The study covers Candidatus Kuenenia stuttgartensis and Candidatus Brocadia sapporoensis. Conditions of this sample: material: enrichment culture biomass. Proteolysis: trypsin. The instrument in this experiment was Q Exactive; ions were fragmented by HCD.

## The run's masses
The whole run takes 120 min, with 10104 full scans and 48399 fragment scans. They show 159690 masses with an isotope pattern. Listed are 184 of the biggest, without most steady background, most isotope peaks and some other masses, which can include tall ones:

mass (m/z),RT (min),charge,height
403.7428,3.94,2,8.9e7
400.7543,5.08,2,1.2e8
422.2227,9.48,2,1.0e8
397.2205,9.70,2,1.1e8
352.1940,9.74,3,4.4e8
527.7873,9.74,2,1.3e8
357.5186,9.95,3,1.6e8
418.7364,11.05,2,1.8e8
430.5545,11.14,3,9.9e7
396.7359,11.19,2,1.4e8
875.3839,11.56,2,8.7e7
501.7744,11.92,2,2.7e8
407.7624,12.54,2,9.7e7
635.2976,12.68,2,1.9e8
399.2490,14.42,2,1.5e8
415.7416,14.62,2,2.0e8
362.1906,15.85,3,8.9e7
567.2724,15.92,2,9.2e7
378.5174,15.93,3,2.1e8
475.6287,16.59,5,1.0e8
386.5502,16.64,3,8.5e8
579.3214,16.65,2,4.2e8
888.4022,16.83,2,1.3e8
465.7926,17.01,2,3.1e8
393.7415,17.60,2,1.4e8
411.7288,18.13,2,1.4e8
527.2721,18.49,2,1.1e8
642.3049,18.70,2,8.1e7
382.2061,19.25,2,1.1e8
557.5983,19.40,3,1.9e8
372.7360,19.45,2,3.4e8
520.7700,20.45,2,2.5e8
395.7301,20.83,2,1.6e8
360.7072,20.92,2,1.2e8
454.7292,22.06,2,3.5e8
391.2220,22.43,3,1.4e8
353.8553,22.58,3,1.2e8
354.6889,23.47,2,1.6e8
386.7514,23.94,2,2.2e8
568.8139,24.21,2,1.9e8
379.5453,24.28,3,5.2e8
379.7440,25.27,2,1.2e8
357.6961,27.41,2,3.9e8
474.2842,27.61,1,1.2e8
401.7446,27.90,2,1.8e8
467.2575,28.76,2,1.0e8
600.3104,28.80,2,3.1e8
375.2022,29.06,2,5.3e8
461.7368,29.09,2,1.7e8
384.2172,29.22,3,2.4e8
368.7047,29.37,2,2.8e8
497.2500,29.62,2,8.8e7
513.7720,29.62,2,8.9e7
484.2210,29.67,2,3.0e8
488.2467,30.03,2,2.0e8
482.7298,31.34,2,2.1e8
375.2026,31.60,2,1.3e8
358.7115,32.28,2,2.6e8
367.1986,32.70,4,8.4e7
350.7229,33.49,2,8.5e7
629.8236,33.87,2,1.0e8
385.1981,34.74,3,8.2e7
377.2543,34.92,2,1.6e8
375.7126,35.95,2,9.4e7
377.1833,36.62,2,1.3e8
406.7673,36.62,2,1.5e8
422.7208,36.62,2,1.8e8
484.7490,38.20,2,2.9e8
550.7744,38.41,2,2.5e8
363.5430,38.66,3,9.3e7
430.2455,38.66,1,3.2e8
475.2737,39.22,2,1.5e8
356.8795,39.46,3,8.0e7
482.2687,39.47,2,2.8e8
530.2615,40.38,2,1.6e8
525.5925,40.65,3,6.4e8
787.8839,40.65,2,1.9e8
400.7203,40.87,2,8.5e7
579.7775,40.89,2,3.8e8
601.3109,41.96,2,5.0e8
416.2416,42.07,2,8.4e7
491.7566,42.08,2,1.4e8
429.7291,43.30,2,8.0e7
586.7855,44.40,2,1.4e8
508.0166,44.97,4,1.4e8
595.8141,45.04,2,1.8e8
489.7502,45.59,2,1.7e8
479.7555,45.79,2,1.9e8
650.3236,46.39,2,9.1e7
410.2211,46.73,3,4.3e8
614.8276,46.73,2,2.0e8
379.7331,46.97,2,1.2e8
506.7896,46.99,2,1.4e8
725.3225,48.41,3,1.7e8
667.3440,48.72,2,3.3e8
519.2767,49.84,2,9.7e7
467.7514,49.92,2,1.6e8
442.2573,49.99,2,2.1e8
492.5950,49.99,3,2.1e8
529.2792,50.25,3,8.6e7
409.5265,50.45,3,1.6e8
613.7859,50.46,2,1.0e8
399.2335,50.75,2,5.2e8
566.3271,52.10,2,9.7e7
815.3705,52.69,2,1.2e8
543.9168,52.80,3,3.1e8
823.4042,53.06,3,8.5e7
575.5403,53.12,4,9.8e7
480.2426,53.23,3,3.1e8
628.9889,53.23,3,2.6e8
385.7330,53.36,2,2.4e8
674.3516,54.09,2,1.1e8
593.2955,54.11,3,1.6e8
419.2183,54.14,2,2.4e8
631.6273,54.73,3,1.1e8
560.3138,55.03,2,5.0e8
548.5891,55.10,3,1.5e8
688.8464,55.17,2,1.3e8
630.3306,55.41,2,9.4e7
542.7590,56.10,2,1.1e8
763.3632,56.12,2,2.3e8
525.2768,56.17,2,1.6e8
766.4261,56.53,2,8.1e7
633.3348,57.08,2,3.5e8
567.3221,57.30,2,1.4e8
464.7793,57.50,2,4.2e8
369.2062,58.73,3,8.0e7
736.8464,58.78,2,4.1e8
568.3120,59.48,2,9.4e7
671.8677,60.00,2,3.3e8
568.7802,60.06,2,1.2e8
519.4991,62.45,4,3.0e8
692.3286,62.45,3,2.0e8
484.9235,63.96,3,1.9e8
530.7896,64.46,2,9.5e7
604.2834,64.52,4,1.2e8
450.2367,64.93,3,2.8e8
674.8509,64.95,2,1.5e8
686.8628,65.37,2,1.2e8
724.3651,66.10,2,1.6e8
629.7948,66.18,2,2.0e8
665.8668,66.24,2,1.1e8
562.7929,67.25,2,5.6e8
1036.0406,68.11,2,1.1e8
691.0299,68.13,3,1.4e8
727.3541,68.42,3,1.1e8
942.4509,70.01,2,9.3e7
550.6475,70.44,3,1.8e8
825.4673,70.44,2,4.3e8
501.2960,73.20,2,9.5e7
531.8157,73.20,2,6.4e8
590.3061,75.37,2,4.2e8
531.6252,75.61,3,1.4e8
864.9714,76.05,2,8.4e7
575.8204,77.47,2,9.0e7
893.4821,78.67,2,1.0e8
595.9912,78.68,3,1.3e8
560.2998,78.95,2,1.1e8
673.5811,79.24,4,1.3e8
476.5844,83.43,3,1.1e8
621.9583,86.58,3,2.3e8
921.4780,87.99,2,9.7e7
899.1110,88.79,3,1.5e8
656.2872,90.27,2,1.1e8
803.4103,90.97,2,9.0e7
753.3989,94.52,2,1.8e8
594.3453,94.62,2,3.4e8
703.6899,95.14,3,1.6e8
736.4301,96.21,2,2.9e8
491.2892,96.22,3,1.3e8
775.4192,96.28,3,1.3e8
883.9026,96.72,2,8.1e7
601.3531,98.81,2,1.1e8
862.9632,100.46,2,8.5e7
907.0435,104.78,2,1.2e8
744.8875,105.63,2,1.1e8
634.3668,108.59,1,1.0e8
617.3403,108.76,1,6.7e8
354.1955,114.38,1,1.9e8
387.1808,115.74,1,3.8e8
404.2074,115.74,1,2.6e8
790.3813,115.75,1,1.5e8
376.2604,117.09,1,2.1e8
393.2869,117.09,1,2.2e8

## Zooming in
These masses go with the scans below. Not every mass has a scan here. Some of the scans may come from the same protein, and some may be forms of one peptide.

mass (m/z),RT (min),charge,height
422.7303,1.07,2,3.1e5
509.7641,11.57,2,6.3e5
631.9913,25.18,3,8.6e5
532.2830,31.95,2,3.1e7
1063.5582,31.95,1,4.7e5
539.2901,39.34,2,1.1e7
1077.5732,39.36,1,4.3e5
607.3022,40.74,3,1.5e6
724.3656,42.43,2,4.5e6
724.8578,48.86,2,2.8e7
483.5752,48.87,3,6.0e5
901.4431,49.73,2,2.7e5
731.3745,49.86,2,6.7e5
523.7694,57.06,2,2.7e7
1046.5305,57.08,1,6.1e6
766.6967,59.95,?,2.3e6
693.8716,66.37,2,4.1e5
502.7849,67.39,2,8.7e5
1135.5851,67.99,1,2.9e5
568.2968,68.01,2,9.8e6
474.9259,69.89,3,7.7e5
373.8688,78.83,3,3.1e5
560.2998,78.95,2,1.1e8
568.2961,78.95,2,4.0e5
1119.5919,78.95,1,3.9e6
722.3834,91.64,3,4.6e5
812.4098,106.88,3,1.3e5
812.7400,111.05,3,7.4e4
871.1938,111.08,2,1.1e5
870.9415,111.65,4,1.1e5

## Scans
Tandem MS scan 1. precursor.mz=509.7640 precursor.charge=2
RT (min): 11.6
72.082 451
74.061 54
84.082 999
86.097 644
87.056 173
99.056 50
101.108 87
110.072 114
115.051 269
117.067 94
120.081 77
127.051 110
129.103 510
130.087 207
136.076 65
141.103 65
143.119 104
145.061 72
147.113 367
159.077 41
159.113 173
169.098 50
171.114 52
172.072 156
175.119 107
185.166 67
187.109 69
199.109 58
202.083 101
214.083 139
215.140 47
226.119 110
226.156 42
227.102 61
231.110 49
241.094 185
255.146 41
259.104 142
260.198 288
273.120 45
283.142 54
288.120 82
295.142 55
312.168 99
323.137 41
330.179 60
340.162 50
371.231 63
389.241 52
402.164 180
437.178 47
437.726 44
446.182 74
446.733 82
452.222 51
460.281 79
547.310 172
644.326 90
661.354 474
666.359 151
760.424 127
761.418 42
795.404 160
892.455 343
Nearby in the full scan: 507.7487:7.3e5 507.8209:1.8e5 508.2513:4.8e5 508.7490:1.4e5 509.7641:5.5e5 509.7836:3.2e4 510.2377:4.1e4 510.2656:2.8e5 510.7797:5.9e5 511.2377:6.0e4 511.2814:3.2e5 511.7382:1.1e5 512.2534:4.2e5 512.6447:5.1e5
Assigned peaks:
ion	m/z
y1+ +K	147.11
y2+ +I	260.20
y3+ +E	389.24
y4+ +A	460.28
y5+ +S	547.31
y6+ +N	661.35
y7+ +V	760.42
b2+ +GG	115.05
b3+ +G	172.07
b4+ +S	259.10
y1-H2O+	129.10
y1-NH3+	130.09
y3-H2O+	371.23
y6-NH3+	644.33
b4-H2O+	241.09
b5-H2O+	340.16
a2+	87.06
a4+	231.11
GS-CO internal	117.07
GS-H2O internal	127.05
GS internal	145.06
SA internal	159.08
SV-CO internal	159.11
SV-H2O internal	169.10
SV internal	187.11
NS internal	202.08
NSA internal	273.12
SAE internal	288.12
NSAE internal	402.16
imm V	72.08
imm K-NH3	84.08
imm L/I	86.10
imm K	101.11
Best candidate: GGGSVNSAEIK (confident)
From: Nitrite oxidoreductase subunit C (nrxC, Q1PZD4, Kuenenia stuttgartiensis)

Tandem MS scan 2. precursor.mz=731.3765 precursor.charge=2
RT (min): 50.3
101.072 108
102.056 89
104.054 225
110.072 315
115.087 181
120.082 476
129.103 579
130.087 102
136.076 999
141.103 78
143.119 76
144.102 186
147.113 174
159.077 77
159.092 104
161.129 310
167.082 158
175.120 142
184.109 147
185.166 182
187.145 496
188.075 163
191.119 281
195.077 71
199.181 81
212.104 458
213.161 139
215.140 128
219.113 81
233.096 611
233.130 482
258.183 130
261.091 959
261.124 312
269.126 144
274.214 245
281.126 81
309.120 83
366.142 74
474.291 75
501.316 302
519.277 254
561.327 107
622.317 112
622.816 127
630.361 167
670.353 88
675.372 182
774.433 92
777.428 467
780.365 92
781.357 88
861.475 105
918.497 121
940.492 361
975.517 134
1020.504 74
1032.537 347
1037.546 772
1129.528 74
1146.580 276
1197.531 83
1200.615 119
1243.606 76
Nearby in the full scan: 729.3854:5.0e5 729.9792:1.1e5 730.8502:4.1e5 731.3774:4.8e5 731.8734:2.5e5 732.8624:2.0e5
Assigned peaks:
ion	m/z
y1+ +K(me)	161.13
y2+ +I	274.21
y4+ +AE	474.29
y5+ +S	561.33
y6+ +N	675.37
y7+ +V	774.43
y8+ +S	861.48
y9+ +G	918.50
y10+ +G	975.52
y11+ +G	1032.54
y12+ +N	1146.58
y13++ +P	622.32
b2+ +AF	219.11
y1-H2O+	143.12
y1-NH3+	144.10
a2+	191.12
PNG internal	269.13
imm E	102.06
imm F	120.08
y13++ 13C	622.82
Best candidate: AFPNGGGSVNSAEIK(me) (unlikely); else AFPNGGGSVNSAE(me)IK (unlikely)
From: Nitrite oxidoreductase subunit C (nrxC, Q1PZD4, Kuenenia stuttgartiensis), if the peptide is right

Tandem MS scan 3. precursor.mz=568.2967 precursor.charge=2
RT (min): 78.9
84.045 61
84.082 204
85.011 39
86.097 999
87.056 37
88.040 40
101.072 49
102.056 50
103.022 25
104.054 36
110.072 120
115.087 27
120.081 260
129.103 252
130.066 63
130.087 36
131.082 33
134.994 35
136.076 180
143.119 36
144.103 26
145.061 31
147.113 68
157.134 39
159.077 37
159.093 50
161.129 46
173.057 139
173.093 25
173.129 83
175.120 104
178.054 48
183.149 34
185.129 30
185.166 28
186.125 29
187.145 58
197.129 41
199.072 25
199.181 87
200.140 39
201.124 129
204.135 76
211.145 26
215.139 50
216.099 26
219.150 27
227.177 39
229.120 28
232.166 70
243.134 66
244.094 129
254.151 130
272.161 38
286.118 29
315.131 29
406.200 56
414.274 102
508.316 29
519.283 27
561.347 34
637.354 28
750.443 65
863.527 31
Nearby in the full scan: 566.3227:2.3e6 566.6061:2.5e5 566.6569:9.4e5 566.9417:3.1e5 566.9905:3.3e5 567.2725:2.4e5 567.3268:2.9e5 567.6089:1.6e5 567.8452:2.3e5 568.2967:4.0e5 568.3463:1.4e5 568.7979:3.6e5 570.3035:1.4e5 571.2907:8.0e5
Assigned peaks:
ion	m/z
y1+ +K	147.11
y2+ +G	204.14
y4+ +PL	414.27
y5+ +F	561.35
b2+ +DG	173.06
b3+ +A	244.09
b4+ +A	315.13
y1-H2O+	129.10
y1-NH3+	130.09
y2-H2O+	186.13
a1+	88.04
a2+	145.06
a3+	216.10
AL-CO internal	157.13
PL-CO internal	183.15
AL internal	185.13
PL internal	211.15
imm K-NH3	84.08
imm L/I	86.10
imm M	104.05
imm F	120.08
Best candidate: DGAALM(ox)FPLGK (confident)
From: Nitrite oxidoreductase subunit C (nrxC, Q1PZD4, Kuenenia stuttgartiensis)

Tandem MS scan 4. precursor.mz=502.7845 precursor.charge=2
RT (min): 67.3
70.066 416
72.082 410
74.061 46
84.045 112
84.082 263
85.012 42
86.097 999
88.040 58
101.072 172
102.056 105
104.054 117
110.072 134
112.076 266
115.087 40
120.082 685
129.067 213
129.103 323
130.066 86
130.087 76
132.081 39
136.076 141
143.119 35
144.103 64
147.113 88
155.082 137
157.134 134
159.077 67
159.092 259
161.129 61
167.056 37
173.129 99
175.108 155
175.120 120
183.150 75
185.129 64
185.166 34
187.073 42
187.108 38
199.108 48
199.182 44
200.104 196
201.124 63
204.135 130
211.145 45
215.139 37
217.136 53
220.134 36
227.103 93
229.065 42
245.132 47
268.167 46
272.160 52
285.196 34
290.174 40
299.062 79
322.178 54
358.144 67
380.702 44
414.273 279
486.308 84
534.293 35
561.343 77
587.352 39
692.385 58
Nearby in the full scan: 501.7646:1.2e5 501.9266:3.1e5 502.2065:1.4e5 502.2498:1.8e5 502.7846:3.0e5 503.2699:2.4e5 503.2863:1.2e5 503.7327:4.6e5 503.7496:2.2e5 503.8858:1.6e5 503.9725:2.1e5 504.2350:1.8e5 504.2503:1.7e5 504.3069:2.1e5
Relative to scan 3, the neutral mass is about 131.02 Da lighter. Shared peaks include scan 3's y1+, y2+, y4+ and y5+.
Assigned peaks:
ion	m/z
y1+ +K	147.11
y2+ +G	204.14
y4+ +PL	414.27
y5+ +F	561.34
y6+ +M	692.39
b2+ +GA	129.07
b3+ +A	200.10
y1-H2O+	129.10
y1-NH3+	130.09
y2-NH3+	187.11
a2+	101.07
AL-CO internal	157.13
PL-CO internal	183.15
AL internal	185.13
PL internal	211.15
LM-CO internal	217.14
LM internal	245.13
PLG internal	268.17
imm P	70.07
imm K-NH3	84.08
imm L/I	86.10
imm M	104.05
imm F	120.08
Best candidate: GAALMFPLGK (confident)
From: Nitrite oxidoreductase subunit C (nrxC, Q1PZD4, Kuenenia stuttgartiensis)

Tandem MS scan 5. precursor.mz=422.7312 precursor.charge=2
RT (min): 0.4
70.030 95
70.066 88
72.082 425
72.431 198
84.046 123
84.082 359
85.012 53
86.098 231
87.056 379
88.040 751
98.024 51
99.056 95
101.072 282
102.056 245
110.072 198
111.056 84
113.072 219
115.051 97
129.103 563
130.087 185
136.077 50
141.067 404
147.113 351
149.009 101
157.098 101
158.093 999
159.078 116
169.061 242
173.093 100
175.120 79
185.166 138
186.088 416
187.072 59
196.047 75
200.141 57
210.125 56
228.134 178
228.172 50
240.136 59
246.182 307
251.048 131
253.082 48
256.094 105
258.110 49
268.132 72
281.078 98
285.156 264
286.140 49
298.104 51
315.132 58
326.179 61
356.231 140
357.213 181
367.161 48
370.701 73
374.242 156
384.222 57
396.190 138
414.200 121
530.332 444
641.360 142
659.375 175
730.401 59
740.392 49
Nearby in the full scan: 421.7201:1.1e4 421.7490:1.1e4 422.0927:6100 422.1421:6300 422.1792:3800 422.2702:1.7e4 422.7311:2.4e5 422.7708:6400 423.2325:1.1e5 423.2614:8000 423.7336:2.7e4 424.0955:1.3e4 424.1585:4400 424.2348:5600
Assigned peaks:
ion	m/z
y1+ +K	147.11
y2+ +V	246.18
y3+ +Q	374.24
y5+ +GV	530.33
y6+ +E	659.38
b2+ +NA	186.09
b3+ +E	315.13
y1-H2O+	129.10
y1-NH3+	130.09
y2-H2O+	228.17
y3-H2O+	356.23
y3-NH3+	357.21
y6-H2O+	641.36
b2-NH3+	169.06
b3-NH3+	298.10
a1+	87.06
a2+	158.09
AEG internal	258.11
EGV-H2O internal	268.13
GVQ internal	285.16
EGV internal	286.14
EGVQ internal	414.20
imm V	72.08
imm E-H2O	84.05
imm K-NH3	84.08
imm Q	101.07
imm E	102.06
Best candidate: NAEGVQVK (confident)
From: Nitrite oxidoreductase subunit C (nrxC, Q1PZD4, Kuenenia stuttgartiensis)

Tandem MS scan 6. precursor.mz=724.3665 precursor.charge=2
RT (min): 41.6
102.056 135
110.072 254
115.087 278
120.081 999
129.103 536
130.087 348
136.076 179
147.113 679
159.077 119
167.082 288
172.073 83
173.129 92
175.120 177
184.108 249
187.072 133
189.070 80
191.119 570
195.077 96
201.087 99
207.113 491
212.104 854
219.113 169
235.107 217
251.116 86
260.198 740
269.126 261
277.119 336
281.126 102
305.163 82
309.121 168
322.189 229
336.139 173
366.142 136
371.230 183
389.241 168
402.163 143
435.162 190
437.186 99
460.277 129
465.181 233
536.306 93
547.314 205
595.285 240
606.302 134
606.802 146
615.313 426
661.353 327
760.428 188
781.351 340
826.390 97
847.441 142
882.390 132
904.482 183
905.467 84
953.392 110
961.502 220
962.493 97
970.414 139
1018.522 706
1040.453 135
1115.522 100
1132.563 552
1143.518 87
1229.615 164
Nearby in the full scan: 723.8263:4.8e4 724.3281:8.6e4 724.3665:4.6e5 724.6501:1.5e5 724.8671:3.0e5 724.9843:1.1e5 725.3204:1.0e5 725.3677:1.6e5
Against scan 1, this peptide measures about 429.20 Da heavier. Shared peaks include that scan's y1+, y2+, y3+, y4+, y5+, y6+ and y7+.
Assigned peaks:
ion	m/z
y1+ +K	147.11
y2+ +I	260.20
y3+ +E	389.24
y4+ +A	460.28
y5+ +S	547.31
y6+ +N	661.35
y7+ +V	760.43
y9+ +GS	904.48
y10+ +G	961.50
y11+ +G	1018.52
y12+ +N	1132.56
y13+ +P	1229.62
y13++	615.31
b2+ +AF	219.11
y1-H2O+	129.10
y1-NH3+	130.09
y3-H2O+	371.23
y13-H2O++	606.30
y13-NH3++	606.80
a2+	191.12
SA internal	159.08
NG internal	172.07
PN-CO internal	184.11
AE internal	201.09
PN internal	212.10
PNG internal	269.13
NSAE internal	402.16
imm E	102.06
imm F	120.08
Best candidate: AFPNGGGSVNSAEIK (confident)
From: Nitrite oxidoreductase subunit C (nrxC, Q1PZD4, Kuenenia stuttgartiensis)

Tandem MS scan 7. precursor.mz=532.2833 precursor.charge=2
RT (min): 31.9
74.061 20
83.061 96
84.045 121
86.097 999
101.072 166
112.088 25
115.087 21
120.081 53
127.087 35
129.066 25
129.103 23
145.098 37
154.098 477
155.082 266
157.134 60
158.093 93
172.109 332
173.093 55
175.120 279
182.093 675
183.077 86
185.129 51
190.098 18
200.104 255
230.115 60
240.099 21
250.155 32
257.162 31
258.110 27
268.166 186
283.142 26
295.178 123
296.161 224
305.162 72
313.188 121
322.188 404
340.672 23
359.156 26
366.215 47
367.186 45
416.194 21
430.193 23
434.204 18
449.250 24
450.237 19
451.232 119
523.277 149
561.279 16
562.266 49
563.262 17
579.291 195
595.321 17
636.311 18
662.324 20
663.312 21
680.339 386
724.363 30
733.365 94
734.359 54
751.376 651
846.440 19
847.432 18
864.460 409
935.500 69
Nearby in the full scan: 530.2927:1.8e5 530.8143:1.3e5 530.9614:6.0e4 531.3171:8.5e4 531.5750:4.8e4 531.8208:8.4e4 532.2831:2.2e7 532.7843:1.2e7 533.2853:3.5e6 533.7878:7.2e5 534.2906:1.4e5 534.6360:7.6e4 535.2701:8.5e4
Assigned peaks:
ion	m/z
y1+ +R	175.12
y2+ +F	322.19
y3+ +E	451.23
y4+ +Q	579.29
y5+ +T	680.34
y5++	340.67
y6+ +A	751.38
y7+ +I	864.46
y8+ +A	935.50
b2+ +QA	200.10
b3+ +I	313.19
y1-NH3+	158.09
y2-NH3+	305.16
y3-NH3+	434.20
y4-H2O+	561.28
y4-NH3+	562.27
y5-H2O+	662.32
y5-NH3+	663.31
y6-H2O+	733.37
y6-H2O++	367.19
y7-NH3+	847.43
b2-H2O+	182.09
b2-NH3+	183.08
b3-H2O+	295.18
b3-NH3+	296.16
b4-H2O+	366.22
b6-H2O+	595.32
b7-H2O+	724.36
a1+	101.07
a2+	172.11
p-H2O++	523.28
AT-CO internal	145.10
AT-H2O internal	155.08
AI-CO internal	157.13
AT internal	173.09
AI internal	185.13
TQ internal	230.12
QE-H2O internal	240.10
QE internal	258.11
TQE internal	359.16
ATQE internal	430.19
imm T	74.06
imm E-H2O	84.05
imm L/I	86.10
imm R-NH3	112.09
imm F	120.08
Best candidate: QAIATQEFR (confident)
From: Nitrite oxidoreductase subunit C (nrxC, Q1PZD4, Kuenenia stuttgartiensis)

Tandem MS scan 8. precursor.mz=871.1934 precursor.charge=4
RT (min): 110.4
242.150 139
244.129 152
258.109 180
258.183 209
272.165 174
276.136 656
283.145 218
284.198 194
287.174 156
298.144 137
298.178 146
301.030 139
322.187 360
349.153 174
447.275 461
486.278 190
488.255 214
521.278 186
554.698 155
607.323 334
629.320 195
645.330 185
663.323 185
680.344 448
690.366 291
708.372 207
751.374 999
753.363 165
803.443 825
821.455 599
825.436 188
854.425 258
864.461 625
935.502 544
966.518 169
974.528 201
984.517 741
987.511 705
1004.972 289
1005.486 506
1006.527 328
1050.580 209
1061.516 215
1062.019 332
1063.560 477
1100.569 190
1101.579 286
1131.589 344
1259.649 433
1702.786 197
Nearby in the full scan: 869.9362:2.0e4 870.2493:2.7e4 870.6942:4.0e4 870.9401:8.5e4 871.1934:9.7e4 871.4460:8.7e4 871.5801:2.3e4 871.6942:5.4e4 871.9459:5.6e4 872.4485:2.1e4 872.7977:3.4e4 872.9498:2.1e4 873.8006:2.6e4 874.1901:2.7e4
Assigned peaks:
ion	m/z
y5+	680.34
y6+ +A	751.37
y7+ +I	864.46
y8+ +A	935.50
y9+ +Q	1063.56
y15++	854.43
y17++ +WD	1004.97
y18++ +I	1061.52
b3+ +AIH	322.19
b6+ +DGI	607.32
b7+ +T	708.37
b8+ +I	821.46
b9+ +Y	984.52
b10+ +F	1131.59
b11+ +Q	1259.65
b7-H2O+	690.37
b8-H2O+	803.44
b9-H2O+	966.52
QE internal	258.11
FQ internal	276.14
y18++ 13C	1062.02
Best candidate: AIHDGITIYFQVIWDDATDNKQAIATQEFR with an M+2 precursor (confident)
From: Nitrite oxidoreductase subunit C (nrxC, Q1PZD4, Kuenenia stuttgartiensis)

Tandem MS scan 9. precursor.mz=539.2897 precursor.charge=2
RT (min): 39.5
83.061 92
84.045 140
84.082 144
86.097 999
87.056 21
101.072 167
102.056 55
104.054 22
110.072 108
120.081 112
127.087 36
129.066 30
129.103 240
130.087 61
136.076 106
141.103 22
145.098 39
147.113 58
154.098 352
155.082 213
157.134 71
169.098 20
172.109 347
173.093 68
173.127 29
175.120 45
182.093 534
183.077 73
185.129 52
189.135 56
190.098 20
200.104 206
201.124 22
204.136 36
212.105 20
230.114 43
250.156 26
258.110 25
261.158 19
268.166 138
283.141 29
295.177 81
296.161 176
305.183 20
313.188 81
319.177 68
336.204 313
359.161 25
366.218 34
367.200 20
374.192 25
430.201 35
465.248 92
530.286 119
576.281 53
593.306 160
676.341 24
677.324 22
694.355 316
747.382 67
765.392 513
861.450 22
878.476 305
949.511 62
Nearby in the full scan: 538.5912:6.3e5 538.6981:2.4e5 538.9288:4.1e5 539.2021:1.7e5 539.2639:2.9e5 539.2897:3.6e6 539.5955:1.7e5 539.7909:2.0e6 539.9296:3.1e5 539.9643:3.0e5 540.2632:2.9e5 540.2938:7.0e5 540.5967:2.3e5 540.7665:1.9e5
Compared with scan 7, the neutral mass is about 14.01 Da heavier. Shared peaks include that scan's b2+ and b3+. Shifted by that mass: scan 7's y1+ to 189.14, y2+ to 336.20, y3+ to 465.25, y4+ to 593.31, y5+ to 694.36.
Assigned peaks:
ion	m/z
y1+ +R(me)	189.14
y2+ +F	336.20
y3+ +E	465.25
y4+ +Q	593.31
y5+ +T	694.36
y6+ +A	765.39
y7+ +I	878.48
y8+ +A	949.51
b2+ +QA	200.10
b3+ +I	313.19
y2-NH3+	319.18
y4-NH3+	576.28
y5-H2O+	676.34
y5-NH3+	677.32
y6-H2O+	747.38
y6-H2O++	374.19
y7-NH3+	861.45
b2-H2O+	182.09
b2-NH3+	183.08
b3-H2O+	295.18
b3-NH3+	296.16
b4-H2O+	366.22
b4-NH3+	367.20
a1+	101.07
a2+	172.11
p-H2O++	530.29
AT-CO internal	145.10
AT-H2O internal	155.08
AI-CO internal	157.13
AT internal	173.09
AI internal	185.13
TQ-H2O internal	212.11
TQ internal	230.11
QE internal	258.11
imm E-H2O	84.05
imm L/I	86.10
imm E	102.06
imm F	120.08
Best candidate: QAIATQEFR(me) (probable)
From: Nitrite oxidoreductase subunit C (nrxC, Q1PZD4, Kuenenia stuttgartiensis)

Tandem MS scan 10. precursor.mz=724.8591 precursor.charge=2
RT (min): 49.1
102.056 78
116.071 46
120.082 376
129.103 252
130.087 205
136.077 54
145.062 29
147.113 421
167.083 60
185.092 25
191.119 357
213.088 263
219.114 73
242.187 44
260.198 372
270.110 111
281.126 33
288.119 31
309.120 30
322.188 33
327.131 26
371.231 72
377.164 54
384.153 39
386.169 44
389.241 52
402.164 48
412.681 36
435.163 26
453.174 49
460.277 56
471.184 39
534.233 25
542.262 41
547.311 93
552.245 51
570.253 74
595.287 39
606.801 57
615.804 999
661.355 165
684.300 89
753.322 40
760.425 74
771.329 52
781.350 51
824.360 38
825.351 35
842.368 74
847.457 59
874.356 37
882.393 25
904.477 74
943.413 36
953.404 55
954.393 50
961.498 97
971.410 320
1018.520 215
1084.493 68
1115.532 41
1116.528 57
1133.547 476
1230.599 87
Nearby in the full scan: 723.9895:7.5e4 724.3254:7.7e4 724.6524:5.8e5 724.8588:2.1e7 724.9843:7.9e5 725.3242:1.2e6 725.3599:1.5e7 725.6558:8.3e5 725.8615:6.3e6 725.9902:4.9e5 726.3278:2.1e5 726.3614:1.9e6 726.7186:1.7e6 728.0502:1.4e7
Relative to scan 6, the neutral mass is about 0.99 Da heavier. Recurring here: that scan's y3+, y4+, y5+, y6+, y7+, y9+, y10+ and y11+. Shifted by that mass, divided by the ion's charge: that scan's y12+ to 1133.55, y13+ to 1230.60, y13++ to 615.80.
Assigned peaks:
ion	m/z
y1+ +K	147.11
y2+ +I	260.20
y3+ +E	389.24
y4+ +A	460.28
y5+ +S	547.31
y6+ +N	661.36
y7+ +V	760.43
y8+ +S	847.46
y9+ +G	904.48
y10+ +G	961.50
y11+ +G	1018.52
y12+ +N(deam)	1133.55
y13+ +P	1230.60
y13++	615.80
b2+ +AF	219.11
y1-H2O+	129.10
y1-NH3+	130.09
y2-H2O+	242.19
y3-H2O+	371.23
y12-H2O+	1115.53
y12-NH3+	1116.53
y13-H2O++	606.80
b9-NH3+	771.33
a2+	191.12
GS internal	145.06
PN(deam)-CO internal	185.09
PN(deam) internal	213.09
PN(deam)G internal	270.11
SAE internal	288.12
PN(deam)GG internal	327.13
PN(deam)GGG internal	384.15
NSAE internal	402.16
PN(deam)GGGS internal	471.18
imm E	102.06
imm F	120.08
Best candidate: AFPN(deam)GGGSVNSAEIK (confident)
From: Nitrite oxidoreductase subunit C (nrxC, Q1PZD4, Kuenenia stuttgartiensis)

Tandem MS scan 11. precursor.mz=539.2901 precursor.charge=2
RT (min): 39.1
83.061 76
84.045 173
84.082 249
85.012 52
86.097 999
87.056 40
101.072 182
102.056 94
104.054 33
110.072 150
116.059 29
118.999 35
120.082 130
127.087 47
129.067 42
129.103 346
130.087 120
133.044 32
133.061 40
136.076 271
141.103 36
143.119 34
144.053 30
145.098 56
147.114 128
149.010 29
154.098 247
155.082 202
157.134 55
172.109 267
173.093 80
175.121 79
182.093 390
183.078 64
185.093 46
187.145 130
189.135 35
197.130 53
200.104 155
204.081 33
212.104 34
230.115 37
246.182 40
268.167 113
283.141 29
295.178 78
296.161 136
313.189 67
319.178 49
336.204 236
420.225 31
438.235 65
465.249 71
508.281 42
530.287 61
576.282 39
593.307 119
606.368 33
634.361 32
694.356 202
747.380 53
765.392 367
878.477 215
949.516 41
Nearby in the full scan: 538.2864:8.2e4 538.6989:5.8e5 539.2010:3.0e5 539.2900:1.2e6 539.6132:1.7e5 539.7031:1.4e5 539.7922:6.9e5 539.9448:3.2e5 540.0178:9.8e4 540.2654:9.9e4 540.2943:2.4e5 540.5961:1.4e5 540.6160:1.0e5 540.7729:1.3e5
Same precursor as scan 9 and at about the same time. Recurring here: scan 9's y1+, y2+, y3+, y4+, y5+, y6+, y7+ and y8+.
Assigned peaks:
ion	m/z
y1+ +R(me)	189.14
y2+ +F	336.20
y3+ +E	465.25
y4+ +Q	593.31
y5+ +T	694.36
y6+ +A	765.39
y7+ +I	878.48
y8+ +A	949.52
b2+ +QA	200.10
b3+ +I	313.19
y2-NH3+	319.18
y4-NH3+	576.28
y6-H2O+	747.38
b2-H2O+	182.09
b2-NH3+	183.08
b3-H2O+	295.18
b3-NH3+	296.16
a1+	101.07
a2+	172.11
p-H2O++	530.29
AT-CO internal	145.10
AT-H2O internal	155.08
AT internal	173.09
TQ-H2O internal	212.10
TQ internal	230.12
imm E-H2O	84.05
imm L/I	86.10
imm E	102.06
imm F	120.08
Best candidate: QAIATQEFR(me) (probable)
From: Nitrite oxidoreductase subunit C (nrxC, Q1PZD4, Kuenenia stuttgartiensis)

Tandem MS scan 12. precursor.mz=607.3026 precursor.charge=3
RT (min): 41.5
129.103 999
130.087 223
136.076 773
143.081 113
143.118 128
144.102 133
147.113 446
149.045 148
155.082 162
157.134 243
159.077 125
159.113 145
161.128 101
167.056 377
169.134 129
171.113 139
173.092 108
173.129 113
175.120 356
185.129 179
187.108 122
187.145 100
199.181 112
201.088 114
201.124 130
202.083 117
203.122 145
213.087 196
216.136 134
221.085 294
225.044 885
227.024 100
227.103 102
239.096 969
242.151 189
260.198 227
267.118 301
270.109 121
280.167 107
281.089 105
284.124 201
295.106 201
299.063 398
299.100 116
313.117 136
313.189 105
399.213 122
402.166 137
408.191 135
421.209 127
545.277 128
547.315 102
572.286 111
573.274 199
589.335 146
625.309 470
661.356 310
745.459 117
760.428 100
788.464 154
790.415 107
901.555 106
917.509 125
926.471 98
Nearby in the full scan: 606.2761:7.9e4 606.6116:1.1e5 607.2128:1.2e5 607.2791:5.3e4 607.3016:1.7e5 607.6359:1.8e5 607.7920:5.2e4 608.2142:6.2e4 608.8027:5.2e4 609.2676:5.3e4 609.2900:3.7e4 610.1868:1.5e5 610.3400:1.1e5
Compared with scan 10, this peptide measures about 371.18 Da heavier. Recurring here: scan 10's y1+, y2+, y5+, y6+ and y7+.
Assigned peaks:
ion	m/z
y1+ +K	147.11
y2+ +I	260.20
y5+ +SAE	547.32
y6+ +N	661.36
y7+ +V	760.43
y1-H2O+	129.10
y1-NH3+	130.09
b5-H2O+	572.29
b5-NH3+	573.27
Best candidate: QDKAFPN(deam)GGGSVNSAEIK (probable)
From: Nitrite oxidoreductase subunit C (nrxC, Q1PZD4, Kuenenia stuttgartiensis)

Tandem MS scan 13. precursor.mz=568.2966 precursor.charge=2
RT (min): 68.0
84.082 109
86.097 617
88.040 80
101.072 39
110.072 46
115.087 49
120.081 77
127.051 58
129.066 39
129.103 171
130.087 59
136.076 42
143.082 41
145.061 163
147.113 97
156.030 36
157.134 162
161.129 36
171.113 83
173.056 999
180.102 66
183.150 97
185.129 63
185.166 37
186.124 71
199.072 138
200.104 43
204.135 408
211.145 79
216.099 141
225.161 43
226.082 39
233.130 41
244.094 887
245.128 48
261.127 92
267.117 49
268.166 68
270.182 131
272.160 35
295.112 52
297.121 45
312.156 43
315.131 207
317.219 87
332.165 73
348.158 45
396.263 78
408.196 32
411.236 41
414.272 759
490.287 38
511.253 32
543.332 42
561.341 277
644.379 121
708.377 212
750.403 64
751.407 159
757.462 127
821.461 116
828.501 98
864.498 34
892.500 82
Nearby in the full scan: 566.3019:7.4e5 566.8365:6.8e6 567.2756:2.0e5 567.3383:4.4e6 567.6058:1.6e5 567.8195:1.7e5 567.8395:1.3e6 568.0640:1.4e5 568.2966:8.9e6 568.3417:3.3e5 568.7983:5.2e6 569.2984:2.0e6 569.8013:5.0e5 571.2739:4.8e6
The same precursor as scan 3, but 11 min earlier. Recurring here: that scan's b2+, b3+, b4+, y1+, y2+, y4+ and y5+.
Assigned peaks:
ion	m/z
y1+ +K	147.11
y2+ +G	204.14
y3+ +L	317.22
y4+ +P	414.27
y5+ +F	561.34
y6+ +M(ox)	708.38
y7+ +L	821.46
y7++	411.24
y8+ +A	892.50
b2+ +DG	173.06
b3+ +A	244.09
b4+ +A	315.13
y1-H2O+	129.10
y1-NH3+	130.09
y2-H2O+	186.12
y4-H2O+	396.26
y6-CH4SO+	644.38
y7-CH4SO+	757.46
y8-CH4SO+	828.50
b3-H2O+	226.08
b4-H2O+	297.12
b6-CH4SO+	511.25
a1+	88.04
a2+	145.06
a3+	216.10
GA-CO internal	101.07
AA-CO internal	115.09
GA internal	129.07
AA internal	143.08
AL-CO internal	157.13
LG internal	171.11
PL-CO internal	183.15
AL internal	185.13
GAA internal	200.10
PL internal	211.15
FP internal	245.13
LM(ox) internal	261.13
M(ox)F-CO internal	267.12
PLG internal	268.17
M(ox)F internal	295.11
ALM(ox) internal	332.17
LM(ox)F internal	408.20
imm K-NH3	84.08
imm L/I	86.10
imm F	120.08
Best candidate: DGAALM(ox)FPLGK (confident)
From: Nitrite oxidoreductase subunit C (nrxC, Q1PZD4, Kuenenia stuttgartiensis)

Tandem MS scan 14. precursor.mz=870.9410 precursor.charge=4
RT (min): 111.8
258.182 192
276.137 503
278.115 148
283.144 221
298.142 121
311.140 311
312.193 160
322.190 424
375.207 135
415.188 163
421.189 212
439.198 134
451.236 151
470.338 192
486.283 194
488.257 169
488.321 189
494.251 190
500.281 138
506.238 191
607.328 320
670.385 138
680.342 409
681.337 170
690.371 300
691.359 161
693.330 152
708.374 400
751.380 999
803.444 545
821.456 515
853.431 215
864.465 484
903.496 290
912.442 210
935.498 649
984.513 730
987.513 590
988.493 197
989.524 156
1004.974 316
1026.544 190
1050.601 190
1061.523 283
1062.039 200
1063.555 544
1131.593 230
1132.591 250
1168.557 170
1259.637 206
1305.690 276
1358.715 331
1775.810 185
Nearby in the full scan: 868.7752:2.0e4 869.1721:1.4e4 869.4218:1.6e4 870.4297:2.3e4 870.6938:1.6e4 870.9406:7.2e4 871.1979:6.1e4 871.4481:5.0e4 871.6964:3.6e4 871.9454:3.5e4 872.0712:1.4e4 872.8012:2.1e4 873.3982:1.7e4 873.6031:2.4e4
Assigned peaks:
ion	m/z
y3+ +EFR	451.24
y5+ +TQ	680.34
y6+ +A	751.38
y7+ +I	864.47
y8+ +A	935.50
y9+ +Q	1063.56
y11+ +NK	1305.69
y17++	1004.97
y18++ +I	1061.52
b3+ +AIH	322.19
b6+ +DGI	607.33
b7+ +T	708.37
b8+ +I	821.46
b9+ +Y	984.51
b10+ +F	1131.59
b11+ +Q	1259.64
b12+ +V	1358.72
b7-H2O+	690.37
b8-H2O+	803.44
FQ internal	276.14
YF-CO internal	283.14
YF internal	311.14
FQV internal	375.21
YFQ internal	439.20
b10+ 13C	1132.59
Best candidate: AIHDGITIYFQVIWDDATDNKQAIATQEFR with an M+1 precursor (confident)
From: Nitrite oxidoreductase subunit C (nrxC, Q1PZD4, Kuenenia stuttgartiensis)

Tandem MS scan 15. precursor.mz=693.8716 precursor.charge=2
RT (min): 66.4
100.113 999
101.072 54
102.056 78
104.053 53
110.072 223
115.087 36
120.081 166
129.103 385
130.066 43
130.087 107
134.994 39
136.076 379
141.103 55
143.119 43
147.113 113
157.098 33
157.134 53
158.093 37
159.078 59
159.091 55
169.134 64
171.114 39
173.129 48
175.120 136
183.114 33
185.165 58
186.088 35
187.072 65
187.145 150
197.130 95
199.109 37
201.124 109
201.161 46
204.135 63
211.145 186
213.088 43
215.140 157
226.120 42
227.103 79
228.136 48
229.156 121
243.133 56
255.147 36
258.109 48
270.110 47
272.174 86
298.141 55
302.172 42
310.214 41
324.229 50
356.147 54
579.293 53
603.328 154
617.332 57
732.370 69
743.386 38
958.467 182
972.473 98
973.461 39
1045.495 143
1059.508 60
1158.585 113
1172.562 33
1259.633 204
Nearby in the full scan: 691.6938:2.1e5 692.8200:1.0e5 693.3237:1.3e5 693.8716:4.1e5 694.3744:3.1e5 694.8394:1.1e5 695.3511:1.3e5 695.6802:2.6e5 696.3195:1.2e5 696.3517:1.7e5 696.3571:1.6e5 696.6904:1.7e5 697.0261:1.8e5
Assigned peaks: no assignments
Best candidate: none found

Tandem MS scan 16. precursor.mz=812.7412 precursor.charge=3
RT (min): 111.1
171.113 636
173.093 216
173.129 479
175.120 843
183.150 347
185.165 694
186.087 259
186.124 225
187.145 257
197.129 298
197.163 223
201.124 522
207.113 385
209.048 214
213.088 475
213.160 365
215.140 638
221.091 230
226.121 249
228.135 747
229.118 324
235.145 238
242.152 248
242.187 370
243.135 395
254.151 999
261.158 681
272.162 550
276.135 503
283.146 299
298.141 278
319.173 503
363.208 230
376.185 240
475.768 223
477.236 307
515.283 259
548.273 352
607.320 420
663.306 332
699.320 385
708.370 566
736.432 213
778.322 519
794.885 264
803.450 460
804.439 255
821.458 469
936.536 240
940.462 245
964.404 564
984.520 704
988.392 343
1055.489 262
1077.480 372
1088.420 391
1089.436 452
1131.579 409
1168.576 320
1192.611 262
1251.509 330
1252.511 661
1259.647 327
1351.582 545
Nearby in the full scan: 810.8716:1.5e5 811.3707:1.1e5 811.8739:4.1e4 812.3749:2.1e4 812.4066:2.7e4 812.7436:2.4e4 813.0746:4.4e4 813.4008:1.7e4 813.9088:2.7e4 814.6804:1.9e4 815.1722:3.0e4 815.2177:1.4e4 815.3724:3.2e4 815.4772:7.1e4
Assigned peaks:
ion	m/z
y2+ +NK	261.16
y3+ +D	376.19
y4+ +T	477.24
y5+ +A	548.27
y6+ +D	663.31
y7+ +D	778.32
y8+ +W	964.40
y9+ +I	1077.48
b6+	607.32
b7+ +T	708.37
b8+ +I	821.46
b9+ +Y	984.52
b10+ +F	1131.58
b11+ +Q	1259.65
b8-H2O+	803.45
GIT-H2O internal	254.15
GIT internal	272.16
Best candidate: AIHDGITIYFQVIWDDATDNK with an M+1 precursor (confident)
From: Nitrite oxidoreductase subunit C (nrxC, Q1PZD4, Kuenenia stuttgartiensis)

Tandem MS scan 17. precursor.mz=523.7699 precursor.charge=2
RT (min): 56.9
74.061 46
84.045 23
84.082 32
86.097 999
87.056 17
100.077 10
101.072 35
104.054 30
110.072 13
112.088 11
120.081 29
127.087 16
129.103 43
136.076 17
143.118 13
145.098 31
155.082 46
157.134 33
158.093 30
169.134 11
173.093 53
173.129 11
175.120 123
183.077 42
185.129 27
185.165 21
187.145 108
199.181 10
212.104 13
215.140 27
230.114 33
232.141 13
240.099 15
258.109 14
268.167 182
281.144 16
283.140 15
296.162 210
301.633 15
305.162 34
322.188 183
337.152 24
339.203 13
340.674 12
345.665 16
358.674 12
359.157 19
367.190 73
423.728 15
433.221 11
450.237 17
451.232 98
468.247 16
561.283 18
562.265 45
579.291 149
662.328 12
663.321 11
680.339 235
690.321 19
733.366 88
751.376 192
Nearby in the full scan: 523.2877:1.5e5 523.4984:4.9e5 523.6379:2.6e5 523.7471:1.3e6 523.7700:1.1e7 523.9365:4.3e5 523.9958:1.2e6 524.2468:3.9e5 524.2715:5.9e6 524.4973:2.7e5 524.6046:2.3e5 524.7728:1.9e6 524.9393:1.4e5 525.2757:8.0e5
Against scan 7, the neutral mass is about 17.03 Da lighter. Shared peaks include that scan's y1+, y2+, y3+, y4+, y5+, y5++ and y6+. Moved by the same mass: scan 7's b2+ to 183.08, b3+ to 296.16.
Assigned peaks:
ion	m/z
y1+ +R	175.12
y2+ +F	322.19
y3+ +E	451.23
y4+ +Q	579.29
y5+ +T	680.34
y5++	340.67
y6+ +A	751.38
b2+ +(pyro)-QA	183.08
b3+ +I	296.16
b5+ +AT	468.25
y1-NH3+	158.09
y2-NH3+	305.16
y3-H2O+	433.22
y4-H2O+	561.28
y4-NH3+	562.27
y4-H2O++	281.14
y5-H2O+	662.33
y6-H2O+	733.37
y6-H2O++	367.19
y7-H2O++	423.73
b5-H2O+	450.24
a1+	84.05
a2+	155.08
a3+	268.17
AT-CO internal	145.10
AI-CO internal	157.13
AT internal	173.09
AI internal	185.13
TQ-H2O internal	212.10
TQ internal	230.11
QE-H2O internal	240.10
QE internal	258.11
TQE internal	359.16
imm T	74.06
imm L/I	86.10
imm Q	101.07
imm R-NH3	112.09
imm F	120.08
Best candidate: (pyro)-QAIATQEFR (confident)
From: Nitrite oxidoreductase subunit C (nrxC, Q1PZD4, Kuenenia stuttgartiensis)

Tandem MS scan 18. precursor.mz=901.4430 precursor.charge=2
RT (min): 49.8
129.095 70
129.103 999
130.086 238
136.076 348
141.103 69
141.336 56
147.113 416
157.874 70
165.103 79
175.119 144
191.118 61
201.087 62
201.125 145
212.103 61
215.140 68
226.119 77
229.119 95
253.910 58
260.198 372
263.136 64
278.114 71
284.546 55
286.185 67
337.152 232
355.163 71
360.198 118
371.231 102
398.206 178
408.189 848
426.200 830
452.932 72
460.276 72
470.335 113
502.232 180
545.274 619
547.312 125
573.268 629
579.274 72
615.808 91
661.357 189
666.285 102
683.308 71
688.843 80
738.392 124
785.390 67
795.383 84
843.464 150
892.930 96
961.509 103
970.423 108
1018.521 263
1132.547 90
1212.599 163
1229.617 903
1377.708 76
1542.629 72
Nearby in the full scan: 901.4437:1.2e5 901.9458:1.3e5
Compared with scan 12, this peptide measures about 18.01 Da lighter. Shared peaks include scan 12's y1+, y2+, y5+ and y6+.
Assigned peaks:
ion	m/z
y1+ +K	147.11
y2+ +I	260.20
y4+ +AE	460.28
y5+ +S	547.31
y6+ +N	661.36
y10+	961.51
y11+ +G	1018.52
y13+ +PN	1229.62
y14++ +F	688.84
b3+ +(pyro)-QDK	355.16
b4+ +A	426.20
b5+ +F	573.27
y1-H2O+	129.10
y1-NH3+	130.09
y3-H2O+	371.23
y13-NH3+	1212.60
b3-H2O+	337.15
b4-H2O+	408.19
a4+	398.21
a5+	545.27
p-NH3++	892.93
AE internal	201.09
PN internal	212.10
Best candidate: (pyro)-QDKAFPNGGGSVNSAEIK (confident)
From: Nitrite oxidoreductase subunit C (nrxC, Q1PZD4, Kuenenia stuttgartiensis)

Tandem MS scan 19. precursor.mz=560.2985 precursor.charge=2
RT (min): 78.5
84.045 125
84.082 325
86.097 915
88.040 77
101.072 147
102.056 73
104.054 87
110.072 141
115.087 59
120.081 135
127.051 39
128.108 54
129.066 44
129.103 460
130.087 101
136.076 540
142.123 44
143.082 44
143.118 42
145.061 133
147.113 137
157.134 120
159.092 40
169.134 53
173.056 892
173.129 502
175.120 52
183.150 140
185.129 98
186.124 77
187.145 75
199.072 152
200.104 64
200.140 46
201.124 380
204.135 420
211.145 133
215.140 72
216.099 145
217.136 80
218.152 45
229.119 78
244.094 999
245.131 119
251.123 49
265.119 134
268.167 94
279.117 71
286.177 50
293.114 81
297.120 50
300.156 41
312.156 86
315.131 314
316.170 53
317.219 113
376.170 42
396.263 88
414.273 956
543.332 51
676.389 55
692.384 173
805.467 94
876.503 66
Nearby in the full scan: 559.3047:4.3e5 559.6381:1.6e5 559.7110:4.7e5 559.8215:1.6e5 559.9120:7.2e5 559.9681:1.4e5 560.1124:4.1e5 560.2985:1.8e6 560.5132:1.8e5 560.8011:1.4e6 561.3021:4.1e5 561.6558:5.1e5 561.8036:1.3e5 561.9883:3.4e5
Relative to scan 13, this peptide measures about 16.00 Da lighter. Recurring here: that scan's b2+, b3+, b4+, y1+, y2+, y3+ and y4+. Moved by the same mass: scan 13's y6+ to 692.38, y7+ to 805.47, y8+ to 876.50.
Assigned peaks:
ion	m/z
y1+ +K	147.11
y2+ +G	204.14
y3+ +L	317.22
y4+ +P	414.27
y6+ +MF	692.38
y7+ +L	805.47
y8+ +A	876.50
b2+ +DG	173.06
b3+ +A	244.09
b4+ +A	315.13
y1-H2O+	129.10
y1-NH3+	130.09
y2-H2O+	186.12
y4-H2O+	396.26
b4-H2O+	297.12
a1+	88.04
a2+	145.06
a3+	216.10
GA-CO internal	101.07
AA-CO internal	115.09
GA internal	129.07
AA internal	143.08
AL-CO internal	157.13
PL-CO internal	183.15
AL internal	185.13
GAA internal	200.10
PL internal	211.15
LM-CO internal	217.14
LM internal	245.13
MF-CO internal	251.12
PLG internal	268.17
MF internal	279.12
ALM internal	316.17
MFP internal	376.17
imm K-NH3	84.08
imm L/I	86.10
imm M	104.05
imm F	120.08
Best candidate: DGAALMFPLGK (confident)
From: Nitrite oxidoreductase subunit C (nrxC, Q1PZD4, Kuenenia stuttgartiensis)

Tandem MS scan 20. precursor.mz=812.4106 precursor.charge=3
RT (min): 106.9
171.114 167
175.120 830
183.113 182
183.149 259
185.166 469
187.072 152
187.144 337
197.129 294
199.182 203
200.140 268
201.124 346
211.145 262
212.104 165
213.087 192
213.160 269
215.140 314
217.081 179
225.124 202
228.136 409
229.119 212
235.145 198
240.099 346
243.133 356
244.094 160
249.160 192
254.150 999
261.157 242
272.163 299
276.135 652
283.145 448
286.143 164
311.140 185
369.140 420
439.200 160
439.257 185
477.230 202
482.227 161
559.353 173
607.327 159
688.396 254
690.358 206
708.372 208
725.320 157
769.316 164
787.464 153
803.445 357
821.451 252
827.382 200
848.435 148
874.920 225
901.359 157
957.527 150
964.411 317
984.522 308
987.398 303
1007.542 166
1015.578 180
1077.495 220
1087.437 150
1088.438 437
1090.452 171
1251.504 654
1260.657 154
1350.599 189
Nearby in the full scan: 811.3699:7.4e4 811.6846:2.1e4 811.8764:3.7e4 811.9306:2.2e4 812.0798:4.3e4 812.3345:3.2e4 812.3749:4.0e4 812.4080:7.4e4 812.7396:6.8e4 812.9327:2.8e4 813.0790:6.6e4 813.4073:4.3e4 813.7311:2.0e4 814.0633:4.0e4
Assigned peaks:
ion	m/z
y2+ +NK	261.16
y4+ +TD	477.23
y8+	964.41
y9+ +I	1077.50
b6+	607.33
b7+ +T	708.37
b8+ +I	821.45
b9+ +Y	984.52
b7-H2O+	690.36
b8-H2O+	803.45
Best candidate: AIHDGITIYFQVIWDDATDNK (probable)
From: Nitrite oxidoreductase subunit C (nrxC, Q1PZD4, Kuenenia stuttgartiensis)

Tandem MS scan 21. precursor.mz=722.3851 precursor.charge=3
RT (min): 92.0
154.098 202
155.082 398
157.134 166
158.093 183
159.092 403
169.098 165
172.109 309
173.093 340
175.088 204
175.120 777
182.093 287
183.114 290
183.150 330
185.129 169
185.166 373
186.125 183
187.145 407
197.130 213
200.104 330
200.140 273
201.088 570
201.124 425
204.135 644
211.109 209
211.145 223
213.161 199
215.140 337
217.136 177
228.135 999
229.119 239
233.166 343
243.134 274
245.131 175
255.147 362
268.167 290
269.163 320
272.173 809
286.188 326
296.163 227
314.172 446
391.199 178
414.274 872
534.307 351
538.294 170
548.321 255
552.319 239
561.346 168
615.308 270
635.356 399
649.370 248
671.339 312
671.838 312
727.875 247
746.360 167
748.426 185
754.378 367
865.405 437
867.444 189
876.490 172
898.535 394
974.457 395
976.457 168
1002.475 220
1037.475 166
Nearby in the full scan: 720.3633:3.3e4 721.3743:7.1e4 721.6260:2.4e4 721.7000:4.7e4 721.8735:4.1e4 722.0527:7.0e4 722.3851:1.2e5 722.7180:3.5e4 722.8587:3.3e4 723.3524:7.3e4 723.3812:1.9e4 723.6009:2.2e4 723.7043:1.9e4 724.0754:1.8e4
Assigned peaks:
ion	m/z
y2+ +GK	204.14
y4+ +PL	414.27
y5+ +F	561.35
b2+ +QA	200.10
y2-H2O+	186.13
b2-H2O+	182.09
b3-NH3+	296.16
b13-H2O++	671.34
b14-H2O++	727.88
a2+	172.11
b13-H2O++ 13C	671.84
Best candidate: QAIATQEFRDGAALMFPLGK with an M+1 precursor (likely)
From: Nitrite oxidoreductase subunit C (nrxC, Q1PZD4, Kuenenia stuttgartiensis), if the peptide is right

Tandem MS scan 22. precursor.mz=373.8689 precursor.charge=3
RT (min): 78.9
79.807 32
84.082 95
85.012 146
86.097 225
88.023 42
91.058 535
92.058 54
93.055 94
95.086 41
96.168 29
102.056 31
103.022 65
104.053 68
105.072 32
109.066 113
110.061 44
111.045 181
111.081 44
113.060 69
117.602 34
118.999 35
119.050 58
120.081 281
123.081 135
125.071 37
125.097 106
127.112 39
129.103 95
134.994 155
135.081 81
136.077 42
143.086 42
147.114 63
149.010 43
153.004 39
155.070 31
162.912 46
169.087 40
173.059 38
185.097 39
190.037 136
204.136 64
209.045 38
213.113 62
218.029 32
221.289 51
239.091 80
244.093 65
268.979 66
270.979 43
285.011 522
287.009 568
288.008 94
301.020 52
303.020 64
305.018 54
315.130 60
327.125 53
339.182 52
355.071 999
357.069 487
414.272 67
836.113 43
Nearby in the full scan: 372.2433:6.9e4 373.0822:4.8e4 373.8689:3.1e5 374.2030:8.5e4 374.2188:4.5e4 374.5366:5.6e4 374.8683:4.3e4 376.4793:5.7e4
The same neutral mass as scan 19, at another charge and at about the same time. Shared peaks include scan 19's b3+, b4+, y1+, y2+ and y4+.
Assigned peaks:
ion	m/z
y1+ +K	147.11
y2+ +G	204.14
y4+ +PL	414.27
b3+ +DGA	244.09
b4+ +A	315.13
y1-H2O+	129.10
imm K-NH3	84.08
imm L/I	86.10
imm M	104.05
imm F	120.08
Best candidate: DGAALMFPLGK (probable)
From: Nitrite oxidoreductase subunit C (nrxC, Q1PZD4, Kuenenia stuttgartiensis)

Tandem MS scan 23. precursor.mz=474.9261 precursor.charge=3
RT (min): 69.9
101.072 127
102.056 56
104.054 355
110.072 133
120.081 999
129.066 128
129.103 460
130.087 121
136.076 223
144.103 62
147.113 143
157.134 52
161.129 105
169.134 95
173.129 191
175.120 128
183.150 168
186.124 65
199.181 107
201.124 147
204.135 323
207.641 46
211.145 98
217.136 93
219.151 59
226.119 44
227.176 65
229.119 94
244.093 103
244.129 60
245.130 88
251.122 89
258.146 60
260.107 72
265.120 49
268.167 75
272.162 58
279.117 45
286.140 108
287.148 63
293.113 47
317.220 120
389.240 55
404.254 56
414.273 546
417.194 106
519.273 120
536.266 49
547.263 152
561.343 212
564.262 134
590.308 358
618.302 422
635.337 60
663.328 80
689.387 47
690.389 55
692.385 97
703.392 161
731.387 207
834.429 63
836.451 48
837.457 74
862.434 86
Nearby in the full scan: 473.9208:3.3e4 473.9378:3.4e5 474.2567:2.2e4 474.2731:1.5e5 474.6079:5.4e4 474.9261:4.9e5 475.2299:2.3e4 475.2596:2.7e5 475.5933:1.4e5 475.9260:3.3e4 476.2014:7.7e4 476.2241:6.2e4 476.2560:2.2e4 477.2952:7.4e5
Relative to scan 22, this peptide measures about 303.17 Da heavier. Shared peaks include that scan's y1+, y2+ and y4+. Moved by the same mass: that scan's b3+ to 547.26 (b5+ here), b4+ to 618.30 (b6+ here).
Assigned peaks:
ion	m/z
y1+ +K	147.11
y2+ +G	204.14
y3+ +L	317.22
y4+ +P	414.27
y4++	207.64
y5+ +F	561.34
y6+ +M	692.39
b5+	547.26
b6+ +A	618.30
b7+ +L	731.39
b8+ +M	862.43
y1-H2O+	129.10
y1-NH3+	130.09
y2-H2O+	186.12
b2-NH3+	287.15
a5+	519.27
a6+	590.31
a7+	703.39
a8+	834.43
GA-CO internal	101.07
GA internal	129.07
PL-CO internal	183.15
PL internal	211.15
FP-CO internal	217.14
DGA internal	244.09
FP internal	245.13
MF-CO internal	251.12
PLG internal	268.17
MF internal	279.12
imm M	104.05
imm F	120.08
Best candidate: FRDGAALMFPLGK (confident)
From: Nitrite oxidoreductase subunit C (nrxC, Q1PZD4, Kuenenia stuttgartiensis)

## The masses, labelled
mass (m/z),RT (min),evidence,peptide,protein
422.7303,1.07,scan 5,NAEGVQVK,nrxC
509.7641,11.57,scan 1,GGGSVNSAEIK,nrxC
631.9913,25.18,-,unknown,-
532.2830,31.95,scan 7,QAIATQEFR,nrxC
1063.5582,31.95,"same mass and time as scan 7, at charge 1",QAIATQEFR,nrxC
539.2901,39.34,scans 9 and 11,QAIATQEFR(me),nrxC
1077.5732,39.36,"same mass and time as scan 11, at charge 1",QAIATQEFR(me),nrxC
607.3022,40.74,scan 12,QDKAFPN(deam)GGGSVNSAEIK,nrxC
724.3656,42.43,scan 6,AFPNGGGSVNSAEIK,nrxC
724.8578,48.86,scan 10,AFPN(deam)GGGSVNSAEIK,nrxC
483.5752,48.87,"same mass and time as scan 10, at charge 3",AFPN(deam)GGGSVNSAEIK,nrxC
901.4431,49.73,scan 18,(pyro)-QDKAFPNGGGSVNSAEIK,nrxC
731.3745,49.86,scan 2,AFPNGGGSVNSAEIK(me) (only a guess),"nrxC, if the peptide is right"
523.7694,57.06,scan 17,(pyro)-QAIATQEFR,nrxC
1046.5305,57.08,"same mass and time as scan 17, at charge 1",(pyro)-QAIATQEFR,nrxC
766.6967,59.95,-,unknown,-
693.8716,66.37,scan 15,unknown,-
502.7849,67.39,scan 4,GAALMFPLGK,nrxC
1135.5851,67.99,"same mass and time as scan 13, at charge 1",DGAALM(ox)FPLGK,nrxC
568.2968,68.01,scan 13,DGAALM(ox)FPLGK,nrxC
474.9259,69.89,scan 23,FRDGAALMFPLGK,nrxC
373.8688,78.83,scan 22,DGAALMFPLGK,nrxC
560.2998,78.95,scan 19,DGAALMFPLGK,nrxC
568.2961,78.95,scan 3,DGAALM(ox)FPLGK,nrxC
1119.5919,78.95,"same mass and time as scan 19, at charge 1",DGAALMFPLGK,nrxC
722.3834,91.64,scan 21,QAIATQEFRDGAALMFPLGK with an M+1 precursor (uncertain),"nrxC, if the peptide is right"
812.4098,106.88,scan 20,AIHDGITIYFQVIWDDATDNK,nrxC
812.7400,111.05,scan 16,AIHDGITIYFQVIWDDATDNK with an M+1 precursor,nrxC
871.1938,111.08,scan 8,AIHDGITIYFQVIWDDATDNKQAIATQEFR with an M+2 precursor,nrxC
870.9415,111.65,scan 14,AIHDGITIYFQVIWDDATDNKQAIATQEFR with an M+1 precursor,nrxC

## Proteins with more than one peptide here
- Scans 1, 3, 4, 5, 6, 7, 8, 9, 10, 11, 12, 13, 14, 16, 17, 18, 19, 20, 22 and 23: 10 peptides of Nitrite oxidoreductase subunit C (nrxC, Q1PZD4, Kuenenia stuttgartiensis). These scans cover residues 73-80 and 84-142 of its 322 residues. Scans 2 and 21 may belong here too.